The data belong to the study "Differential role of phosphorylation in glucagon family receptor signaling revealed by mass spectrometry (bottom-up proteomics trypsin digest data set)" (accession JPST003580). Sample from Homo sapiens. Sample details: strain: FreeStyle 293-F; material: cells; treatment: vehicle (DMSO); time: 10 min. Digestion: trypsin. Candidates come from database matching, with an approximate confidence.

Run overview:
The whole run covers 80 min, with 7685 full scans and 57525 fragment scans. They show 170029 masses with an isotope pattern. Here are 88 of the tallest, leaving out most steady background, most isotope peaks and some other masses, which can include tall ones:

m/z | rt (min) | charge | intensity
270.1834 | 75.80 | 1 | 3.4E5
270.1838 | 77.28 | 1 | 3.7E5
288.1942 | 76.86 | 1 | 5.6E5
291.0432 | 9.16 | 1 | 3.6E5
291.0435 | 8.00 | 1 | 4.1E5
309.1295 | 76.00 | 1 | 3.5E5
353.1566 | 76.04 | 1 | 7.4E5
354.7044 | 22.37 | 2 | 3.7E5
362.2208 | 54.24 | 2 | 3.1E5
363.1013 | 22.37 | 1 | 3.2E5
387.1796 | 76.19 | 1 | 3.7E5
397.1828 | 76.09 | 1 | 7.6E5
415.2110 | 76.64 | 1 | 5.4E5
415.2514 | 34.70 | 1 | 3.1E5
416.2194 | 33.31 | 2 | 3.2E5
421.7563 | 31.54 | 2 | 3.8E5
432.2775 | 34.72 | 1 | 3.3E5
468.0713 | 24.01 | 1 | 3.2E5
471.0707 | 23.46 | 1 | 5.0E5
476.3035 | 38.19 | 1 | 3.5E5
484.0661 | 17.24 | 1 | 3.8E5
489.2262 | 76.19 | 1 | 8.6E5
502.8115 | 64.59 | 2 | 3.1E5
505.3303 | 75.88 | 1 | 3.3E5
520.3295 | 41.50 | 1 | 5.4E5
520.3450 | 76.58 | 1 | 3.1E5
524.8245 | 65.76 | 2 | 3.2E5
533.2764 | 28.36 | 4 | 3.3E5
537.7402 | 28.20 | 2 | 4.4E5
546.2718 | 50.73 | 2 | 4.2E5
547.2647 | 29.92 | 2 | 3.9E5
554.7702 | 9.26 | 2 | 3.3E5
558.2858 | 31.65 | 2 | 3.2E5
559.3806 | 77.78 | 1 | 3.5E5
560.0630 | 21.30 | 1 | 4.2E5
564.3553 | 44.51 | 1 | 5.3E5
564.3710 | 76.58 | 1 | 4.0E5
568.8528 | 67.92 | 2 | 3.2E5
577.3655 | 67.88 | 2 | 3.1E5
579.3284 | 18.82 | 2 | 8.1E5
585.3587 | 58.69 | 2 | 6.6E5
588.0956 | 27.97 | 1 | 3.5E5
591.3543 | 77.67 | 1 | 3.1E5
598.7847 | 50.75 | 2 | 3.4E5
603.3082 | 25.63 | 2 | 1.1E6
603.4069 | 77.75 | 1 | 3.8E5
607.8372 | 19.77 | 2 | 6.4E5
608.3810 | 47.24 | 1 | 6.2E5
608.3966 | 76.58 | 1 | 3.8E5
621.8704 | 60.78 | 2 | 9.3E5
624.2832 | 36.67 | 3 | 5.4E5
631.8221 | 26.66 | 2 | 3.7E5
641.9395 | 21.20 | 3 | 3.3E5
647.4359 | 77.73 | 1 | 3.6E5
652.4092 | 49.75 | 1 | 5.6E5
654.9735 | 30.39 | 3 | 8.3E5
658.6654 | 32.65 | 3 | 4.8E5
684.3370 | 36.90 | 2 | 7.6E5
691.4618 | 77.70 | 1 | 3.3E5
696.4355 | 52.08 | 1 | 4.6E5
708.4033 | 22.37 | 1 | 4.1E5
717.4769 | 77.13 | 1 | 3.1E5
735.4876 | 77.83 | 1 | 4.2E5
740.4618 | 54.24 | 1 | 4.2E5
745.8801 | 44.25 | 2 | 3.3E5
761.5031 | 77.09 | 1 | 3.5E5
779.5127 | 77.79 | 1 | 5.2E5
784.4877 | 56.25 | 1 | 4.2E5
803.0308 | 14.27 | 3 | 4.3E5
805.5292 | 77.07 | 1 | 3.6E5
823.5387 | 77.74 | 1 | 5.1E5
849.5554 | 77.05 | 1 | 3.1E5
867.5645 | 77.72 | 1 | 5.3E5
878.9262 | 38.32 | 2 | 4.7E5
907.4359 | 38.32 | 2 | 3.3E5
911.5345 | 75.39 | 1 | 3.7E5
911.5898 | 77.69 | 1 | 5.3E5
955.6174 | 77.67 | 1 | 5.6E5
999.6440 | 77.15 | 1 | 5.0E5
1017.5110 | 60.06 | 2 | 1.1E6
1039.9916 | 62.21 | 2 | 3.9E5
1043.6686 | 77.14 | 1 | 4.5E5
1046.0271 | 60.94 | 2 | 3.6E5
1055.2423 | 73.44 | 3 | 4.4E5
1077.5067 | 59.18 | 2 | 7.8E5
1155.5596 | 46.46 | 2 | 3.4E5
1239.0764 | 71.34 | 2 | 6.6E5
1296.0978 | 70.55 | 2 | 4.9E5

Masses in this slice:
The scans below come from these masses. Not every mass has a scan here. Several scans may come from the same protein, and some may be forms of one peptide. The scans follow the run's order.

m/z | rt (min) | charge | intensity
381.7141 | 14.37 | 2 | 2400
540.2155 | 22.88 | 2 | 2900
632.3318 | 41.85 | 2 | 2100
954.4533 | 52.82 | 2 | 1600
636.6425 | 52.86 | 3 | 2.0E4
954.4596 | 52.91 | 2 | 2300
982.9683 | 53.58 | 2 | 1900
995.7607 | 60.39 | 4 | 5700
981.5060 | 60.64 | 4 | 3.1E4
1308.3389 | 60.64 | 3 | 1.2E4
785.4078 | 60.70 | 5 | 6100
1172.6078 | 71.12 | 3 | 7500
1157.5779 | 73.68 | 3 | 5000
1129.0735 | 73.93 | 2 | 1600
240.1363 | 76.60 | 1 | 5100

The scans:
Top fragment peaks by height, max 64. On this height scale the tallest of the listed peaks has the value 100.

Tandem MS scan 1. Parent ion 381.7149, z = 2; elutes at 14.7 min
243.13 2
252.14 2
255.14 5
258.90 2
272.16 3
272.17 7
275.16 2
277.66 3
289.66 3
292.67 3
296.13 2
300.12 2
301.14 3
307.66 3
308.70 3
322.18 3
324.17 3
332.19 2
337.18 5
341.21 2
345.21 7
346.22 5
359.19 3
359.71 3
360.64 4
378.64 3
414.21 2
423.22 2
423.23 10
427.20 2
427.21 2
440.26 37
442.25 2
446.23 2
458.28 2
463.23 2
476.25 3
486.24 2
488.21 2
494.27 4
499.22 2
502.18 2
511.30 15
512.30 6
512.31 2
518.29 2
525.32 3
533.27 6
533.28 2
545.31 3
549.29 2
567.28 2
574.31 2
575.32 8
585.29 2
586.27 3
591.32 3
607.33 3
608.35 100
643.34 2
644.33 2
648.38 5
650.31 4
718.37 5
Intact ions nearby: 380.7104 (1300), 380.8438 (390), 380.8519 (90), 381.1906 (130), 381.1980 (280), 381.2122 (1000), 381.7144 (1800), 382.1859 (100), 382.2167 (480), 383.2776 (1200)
Shortlist:
* GPPAPAPR	firm, 98%
Assignments:
272.17  y2
440.26  y4
511.30  y5
608.35  y6
252.14  b3
255.14  y2-NH3
423.23  y4-NH3
494.27  y5-NH3
591.32  y6-NH3
337.18  int PAPA

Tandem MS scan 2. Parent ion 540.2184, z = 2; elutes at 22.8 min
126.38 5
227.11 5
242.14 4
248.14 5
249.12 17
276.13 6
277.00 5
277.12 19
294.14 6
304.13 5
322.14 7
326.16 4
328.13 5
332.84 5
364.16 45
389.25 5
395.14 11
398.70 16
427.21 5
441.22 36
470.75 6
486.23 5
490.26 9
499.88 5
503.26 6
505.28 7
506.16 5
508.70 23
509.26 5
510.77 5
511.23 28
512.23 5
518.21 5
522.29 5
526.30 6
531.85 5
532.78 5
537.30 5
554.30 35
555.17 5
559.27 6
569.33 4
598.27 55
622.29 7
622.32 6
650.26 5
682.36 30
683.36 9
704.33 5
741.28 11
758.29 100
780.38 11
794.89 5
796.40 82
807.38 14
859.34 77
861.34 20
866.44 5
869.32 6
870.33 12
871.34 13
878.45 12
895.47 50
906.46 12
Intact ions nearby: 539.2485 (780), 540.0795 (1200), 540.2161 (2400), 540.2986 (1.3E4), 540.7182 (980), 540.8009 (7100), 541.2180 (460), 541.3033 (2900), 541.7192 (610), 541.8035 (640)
Shortlist:
* (+57.02)-YTC(+57.02)SFC(+57.02)GK	good, 85%
* something unlisted	speculative, 15%
Assignments:
364.16  y3
511.23  y4
598.27  y5
758.29  y6
859.34  y7
322.14  b2
304.13  b2-H2O
294.14  a2
395.14  int C(+57.02)SF
555.17  int C(+57.02)SFC(+57.02)

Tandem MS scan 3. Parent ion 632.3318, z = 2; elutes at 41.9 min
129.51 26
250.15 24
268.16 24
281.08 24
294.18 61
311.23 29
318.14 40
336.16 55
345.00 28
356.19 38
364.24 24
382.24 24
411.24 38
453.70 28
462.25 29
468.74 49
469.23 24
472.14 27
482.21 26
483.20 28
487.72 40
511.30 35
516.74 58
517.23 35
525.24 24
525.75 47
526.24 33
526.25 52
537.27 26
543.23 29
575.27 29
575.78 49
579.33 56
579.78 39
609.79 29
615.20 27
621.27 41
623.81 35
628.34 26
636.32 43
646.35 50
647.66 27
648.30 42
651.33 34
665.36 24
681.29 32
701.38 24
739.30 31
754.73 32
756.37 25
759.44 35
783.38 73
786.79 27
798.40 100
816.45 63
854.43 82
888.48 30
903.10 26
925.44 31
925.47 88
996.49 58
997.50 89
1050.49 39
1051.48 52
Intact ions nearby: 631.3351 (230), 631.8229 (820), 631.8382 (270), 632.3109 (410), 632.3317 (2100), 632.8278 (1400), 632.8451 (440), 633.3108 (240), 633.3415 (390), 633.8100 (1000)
Shortlist:
* GPLAAAFSSSEVK	firm, 99%
Assignments:
462.25  y4
636.32  y6
783.38  y7
854.43  y8
925.47  y9
996.49  y10
268.16  b3
628.34  b7
250.15  b3-H2O
623.81  parent-NH3²⁺

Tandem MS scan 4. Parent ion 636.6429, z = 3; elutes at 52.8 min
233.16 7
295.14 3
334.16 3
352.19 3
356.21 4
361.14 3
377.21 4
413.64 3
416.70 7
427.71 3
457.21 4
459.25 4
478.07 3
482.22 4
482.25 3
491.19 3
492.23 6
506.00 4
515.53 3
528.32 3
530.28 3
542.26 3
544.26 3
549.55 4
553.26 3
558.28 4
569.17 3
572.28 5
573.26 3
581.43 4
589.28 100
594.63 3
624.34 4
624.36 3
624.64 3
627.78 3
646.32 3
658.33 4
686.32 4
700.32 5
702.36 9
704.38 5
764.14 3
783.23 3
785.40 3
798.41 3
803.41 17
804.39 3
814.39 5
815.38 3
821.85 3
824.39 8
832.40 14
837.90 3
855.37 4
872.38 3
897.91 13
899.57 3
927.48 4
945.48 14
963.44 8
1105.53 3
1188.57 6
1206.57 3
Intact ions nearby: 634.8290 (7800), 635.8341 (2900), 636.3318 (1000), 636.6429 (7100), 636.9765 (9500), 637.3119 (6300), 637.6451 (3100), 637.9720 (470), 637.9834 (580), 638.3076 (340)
Shortlist:
* LFTFHADIC(+57.02)TLPDTEK	firm, 99%
Assignments:
377.21  y3
492.23  y4
589.28  y5
295.14  y5²⁺
702.36  y6
803.41  y7
963.44  y8
482.22  y8²⁺
700.32  y12²⁺
824.39  y14²⁺
897.91  y15²⁺
646.32  b5
832.40  b7
416.70  b7²⁺
945.48  b8
1105.53  b9
553.26  b9²⁺
1206.57  b10
785.40  y7-H2O
815.38  y14-H2O²⁺
814.39  b7-H2O
927.48  b8-H2O
544.26  b9-H2O²⁺
1188.57  b10-H2O
233.16  a2

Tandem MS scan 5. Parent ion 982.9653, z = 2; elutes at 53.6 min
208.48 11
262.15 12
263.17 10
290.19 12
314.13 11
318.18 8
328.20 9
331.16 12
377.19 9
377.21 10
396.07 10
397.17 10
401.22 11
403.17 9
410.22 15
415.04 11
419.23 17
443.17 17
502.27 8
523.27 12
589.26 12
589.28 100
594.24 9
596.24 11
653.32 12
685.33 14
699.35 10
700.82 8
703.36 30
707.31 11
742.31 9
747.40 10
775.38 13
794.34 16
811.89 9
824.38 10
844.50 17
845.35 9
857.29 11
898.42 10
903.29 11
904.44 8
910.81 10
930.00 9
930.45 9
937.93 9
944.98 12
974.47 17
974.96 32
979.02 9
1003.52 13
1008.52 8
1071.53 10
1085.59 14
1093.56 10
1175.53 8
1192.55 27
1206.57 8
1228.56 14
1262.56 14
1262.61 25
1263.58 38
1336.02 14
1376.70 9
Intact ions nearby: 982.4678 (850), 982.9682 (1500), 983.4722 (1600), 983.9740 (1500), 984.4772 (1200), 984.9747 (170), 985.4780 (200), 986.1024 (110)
Shortlist:
* (+57.02)-LFTFHADIC(+57.02)TLPDTEK	speculative, 35%
* something unlisted	fair, 65%
Assignments:
377.21  y3
589.28  y5
1262.61  y11
824.38  y14²⁺
318.18  b2
419.23  b3
703.36  b5
1263.58  b10
401.22  b3-H2O
290.19  a2
974.47  parent-NH3²⁺

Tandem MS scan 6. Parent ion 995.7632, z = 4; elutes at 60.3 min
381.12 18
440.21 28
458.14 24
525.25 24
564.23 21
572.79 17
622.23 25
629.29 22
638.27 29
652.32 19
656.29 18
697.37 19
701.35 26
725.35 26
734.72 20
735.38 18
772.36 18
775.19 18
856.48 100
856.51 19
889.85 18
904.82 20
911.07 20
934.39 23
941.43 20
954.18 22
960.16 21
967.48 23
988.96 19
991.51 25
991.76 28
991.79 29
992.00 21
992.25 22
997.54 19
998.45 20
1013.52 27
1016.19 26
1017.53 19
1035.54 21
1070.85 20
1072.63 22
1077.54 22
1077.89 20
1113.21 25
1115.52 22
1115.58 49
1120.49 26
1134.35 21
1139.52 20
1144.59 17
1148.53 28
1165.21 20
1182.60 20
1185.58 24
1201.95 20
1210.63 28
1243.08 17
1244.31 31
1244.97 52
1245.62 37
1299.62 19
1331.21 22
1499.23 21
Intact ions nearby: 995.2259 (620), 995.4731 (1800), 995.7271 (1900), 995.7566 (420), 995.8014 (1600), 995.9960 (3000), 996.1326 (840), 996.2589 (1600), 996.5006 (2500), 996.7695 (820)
Shortlist: unknown

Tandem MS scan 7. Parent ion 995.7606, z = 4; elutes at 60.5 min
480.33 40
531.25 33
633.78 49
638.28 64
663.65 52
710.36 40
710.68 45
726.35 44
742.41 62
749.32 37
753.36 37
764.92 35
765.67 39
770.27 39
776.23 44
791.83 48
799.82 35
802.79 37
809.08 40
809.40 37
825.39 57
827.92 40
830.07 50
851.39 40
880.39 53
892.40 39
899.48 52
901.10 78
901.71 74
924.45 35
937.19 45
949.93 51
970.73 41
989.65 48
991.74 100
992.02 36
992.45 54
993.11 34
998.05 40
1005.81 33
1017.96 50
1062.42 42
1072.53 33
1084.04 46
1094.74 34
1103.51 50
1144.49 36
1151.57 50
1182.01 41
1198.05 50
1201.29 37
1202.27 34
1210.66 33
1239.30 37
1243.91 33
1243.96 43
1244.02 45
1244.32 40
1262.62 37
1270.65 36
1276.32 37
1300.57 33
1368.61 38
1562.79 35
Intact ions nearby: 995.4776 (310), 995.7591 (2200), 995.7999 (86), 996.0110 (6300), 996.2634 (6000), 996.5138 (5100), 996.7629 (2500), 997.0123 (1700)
Shortlist: not identified

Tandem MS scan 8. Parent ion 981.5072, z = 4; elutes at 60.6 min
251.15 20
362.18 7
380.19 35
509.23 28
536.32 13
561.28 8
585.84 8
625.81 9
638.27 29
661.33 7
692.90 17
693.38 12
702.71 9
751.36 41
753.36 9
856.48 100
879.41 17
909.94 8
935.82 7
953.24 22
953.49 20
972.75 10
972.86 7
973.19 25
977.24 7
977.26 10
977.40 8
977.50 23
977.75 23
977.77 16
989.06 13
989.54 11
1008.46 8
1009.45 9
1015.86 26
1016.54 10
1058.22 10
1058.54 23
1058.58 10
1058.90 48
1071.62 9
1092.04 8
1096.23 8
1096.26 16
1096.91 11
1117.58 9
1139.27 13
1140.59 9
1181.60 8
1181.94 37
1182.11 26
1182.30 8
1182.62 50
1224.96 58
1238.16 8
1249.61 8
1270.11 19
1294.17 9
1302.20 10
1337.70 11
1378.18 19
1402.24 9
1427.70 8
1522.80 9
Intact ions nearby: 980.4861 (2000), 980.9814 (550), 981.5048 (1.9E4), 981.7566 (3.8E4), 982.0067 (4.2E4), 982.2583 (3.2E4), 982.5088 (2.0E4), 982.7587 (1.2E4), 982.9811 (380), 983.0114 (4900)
Shortlist:
* LHEEEIQELQAQIQEQHVQIDVDVSKPDLTAALR	firm, 99%
Assignments:
856.48  y8
1071.62  y10
536.32  y10²⁺
585.84  y11²⁺
692.90  y13²⁺
989.06  y18²⁺
1117.58  y20²⁺
1181.60  y21²⁺
1238.16  y22²⁺
1302.20  y23²⁺
1337.70  y24²⁺
1522.80  y27²⁺
1058.22  y28³⁺
1181.94  y31³⁺
1224.96  y32³⁺
953.24  y33⁴⁺
251.15  b2
380.19  b3
509.23  b4
638.27  b5
751.36  b6
879.41  b7
1008.46  b8
561.28  b9²⁺
1249.61  b10
909.94  b15²⁺
1092.04  b18²⁺
1270.11  b21²⁺
362.18  b3-H2O
977.26  parent-NH3⁴⁺
953.49  y33⁴⁺ 13C
977.50  parent-NH3⁴⁺ 13C
977.75  parent-NH3⁴⁺ 13C2

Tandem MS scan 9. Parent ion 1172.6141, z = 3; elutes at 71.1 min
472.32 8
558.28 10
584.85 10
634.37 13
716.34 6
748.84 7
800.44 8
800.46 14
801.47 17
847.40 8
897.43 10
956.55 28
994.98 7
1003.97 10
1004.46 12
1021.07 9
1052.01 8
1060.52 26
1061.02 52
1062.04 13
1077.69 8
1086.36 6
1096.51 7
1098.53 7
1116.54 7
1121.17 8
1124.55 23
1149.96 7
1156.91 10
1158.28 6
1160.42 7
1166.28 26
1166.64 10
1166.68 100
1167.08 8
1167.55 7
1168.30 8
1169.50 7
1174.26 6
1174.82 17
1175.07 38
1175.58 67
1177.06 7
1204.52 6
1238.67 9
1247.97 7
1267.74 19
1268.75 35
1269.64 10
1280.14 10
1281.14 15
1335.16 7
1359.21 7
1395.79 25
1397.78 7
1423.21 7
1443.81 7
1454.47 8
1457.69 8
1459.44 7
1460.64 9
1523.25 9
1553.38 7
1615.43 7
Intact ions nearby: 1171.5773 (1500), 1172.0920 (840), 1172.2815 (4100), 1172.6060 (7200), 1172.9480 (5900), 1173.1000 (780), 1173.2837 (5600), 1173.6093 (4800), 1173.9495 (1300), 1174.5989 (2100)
Shortlist:
* VAAHFGATDLDVANFYVSQLQTPIGVQAEALLR with an M+1 precursor	good, 90%
Assignments:
472.32  y4
800.46  y7
956.55  y9
1166.68  y11
1267.74  y12
634.37  y12²⁺
1395.79  y13
1098.53  b11
1003.97  b19²⁺
1060.52  b20²⁺
1124.55  b21²⁺
1175.07  b22²⁺
1280.14  b24²⁺
994.98  b19-H2O²⁺
1052.01  b20-NH3²⁺
1166.28  parent-H2O³⁺
801.47  y7 13C
1061.02  b20²⁺ 13C
1175.58  b22²⁺ 13C
1268.75  y12 13C

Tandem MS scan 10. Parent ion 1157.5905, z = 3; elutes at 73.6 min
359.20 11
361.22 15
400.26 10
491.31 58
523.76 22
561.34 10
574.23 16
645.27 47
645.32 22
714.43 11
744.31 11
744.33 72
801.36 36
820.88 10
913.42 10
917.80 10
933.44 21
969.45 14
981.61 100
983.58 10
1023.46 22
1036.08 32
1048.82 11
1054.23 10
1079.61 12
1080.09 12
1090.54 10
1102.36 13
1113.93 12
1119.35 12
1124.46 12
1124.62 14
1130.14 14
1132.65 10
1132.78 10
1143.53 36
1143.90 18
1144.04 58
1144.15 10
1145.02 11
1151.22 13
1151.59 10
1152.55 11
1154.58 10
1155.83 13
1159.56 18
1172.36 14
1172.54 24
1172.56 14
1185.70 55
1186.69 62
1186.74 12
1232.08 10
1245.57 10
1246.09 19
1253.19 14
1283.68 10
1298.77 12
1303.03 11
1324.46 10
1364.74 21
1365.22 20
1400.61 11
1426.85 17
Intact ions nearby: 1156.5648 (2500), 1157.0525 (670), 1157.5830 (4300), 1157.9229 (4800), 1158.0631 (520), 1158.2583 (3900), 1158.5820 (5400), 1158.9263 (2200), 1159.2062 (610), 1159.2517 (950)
Shortlist:
* (+57.02)-LC(+57.02)ADGAVGPATNESPGIDYVQIGFPPLLSIVSR	tentative, 40%
* something unlisted	tentative, 60%
Assignments:
361.22  y3
561.34  y5
981.61  y9
491.31  y9²⁺
1185.70  y11
1298.77  y12
1426.85  y13
1036.08  y19²⁺
1079.61  y20²⁺
574.23  b5
645.27  b6
744.33  b7
801.36  b8
969.45  b10
1400.61  b14
1151.59  parent-H2O³⁺
645.32  int PGIDYV

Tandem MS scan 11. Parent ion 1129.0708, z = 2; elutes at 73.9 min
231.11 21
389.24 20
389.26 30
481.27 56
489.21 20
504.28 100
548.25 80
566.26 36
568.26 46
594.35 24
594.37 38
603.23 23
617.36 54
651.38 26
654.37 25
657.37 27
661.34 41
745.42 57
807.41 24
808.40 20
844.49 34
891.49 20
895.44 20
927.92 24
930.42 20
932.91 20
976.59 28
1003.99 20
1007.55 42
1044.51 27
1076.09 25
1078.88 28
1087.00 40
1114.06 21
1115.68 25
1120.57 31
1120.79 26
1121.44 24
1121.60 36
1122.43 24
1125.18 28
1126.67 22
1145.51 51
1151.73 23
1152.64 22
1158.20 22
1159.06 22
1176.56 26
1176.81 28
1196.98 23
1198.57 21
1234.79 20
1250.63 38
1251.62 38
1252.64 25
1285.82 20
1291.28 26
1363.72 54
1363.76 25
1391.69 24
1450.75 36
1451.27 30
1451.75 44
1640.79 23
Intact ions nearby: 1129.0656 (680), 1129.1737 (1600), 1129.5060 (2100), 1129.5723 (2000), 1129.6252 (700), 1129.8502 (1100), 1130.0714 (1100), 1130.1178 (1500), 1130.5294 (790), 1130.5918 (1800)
Shortlist:
* AYMTVLQSIENYVQIDITR	firm, 99%
Assignments:
389.26  y3
504.28  y4
617.36  y5
745.42  y6
844.49  y7
1007.55  y8
1121.60  y9
1363.72  y11
1450.75  y12
566.26  b5
807.41  b7
1640.79  b14
548.25  b5-H2O
661.34  b6-H2O
1120.57  parent-NH3²⁺
1451.75  y12 13C

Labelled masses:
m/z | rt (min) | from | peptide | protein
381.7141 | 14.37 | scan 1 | GPPAPAPR | TUBGCP2 (or a close relative)
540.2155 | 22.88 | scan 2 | (+57.02)-YTC(+57.02)SFC(+57.02)GK | RPL37A (or a close relative)
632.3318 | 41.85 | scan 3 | GPLAAAFSSSEVK | ZW10
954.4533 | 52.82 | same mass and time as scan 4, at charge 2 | LFTFHADIC(+57.02)TLPDTEK | ALB of Bos taurus, a contaminant
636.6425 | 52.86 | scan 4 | LFTFHADIC(+57.02)TLPDTEK | ALB of Bos taurus, a contaminant
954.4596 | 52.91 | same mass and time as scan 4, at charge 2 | LFTFHADIC(+57.02)TLPDTEK | ALB of Bos taurus, a contaminant
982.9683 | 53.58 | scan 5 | (+57.02)-LFTFHADIC(+57.02)TLPDTEK (only a guess) | ALB of Bos taurus, a contaminant, if the peptide is right
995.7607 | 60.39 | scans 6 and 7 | unknown | -
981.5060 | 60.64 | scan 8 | LHEEEIQELQAQIQEQHVQIDVDVSKPDLTAALR | VIM
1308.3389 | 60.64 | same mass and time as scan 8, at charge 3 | LHEEEIQELQAQIQEQHVQIDVDVSKPDLTAALR | VIM
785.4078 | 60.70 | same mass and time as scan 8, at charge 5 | LHEEEIQELQAQIQEQHVQIDVDVSKPDLTAALR | VIM
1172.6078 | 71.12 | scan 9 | VAAHFGATDLDVANFYVSQLQTPIGVQAEALLR with an M+1 precursor | GEMIN7
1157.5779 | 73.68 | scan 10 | (+57.02)-LC(+57.02)ADGAVGPATNESPGIDYVQIGFPPLLSIVSR (only a guess) | GEMIN2, if the peptide is right
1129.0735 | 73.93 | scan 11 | AYMTVLQSIENYVQIDITR | NCKAP1
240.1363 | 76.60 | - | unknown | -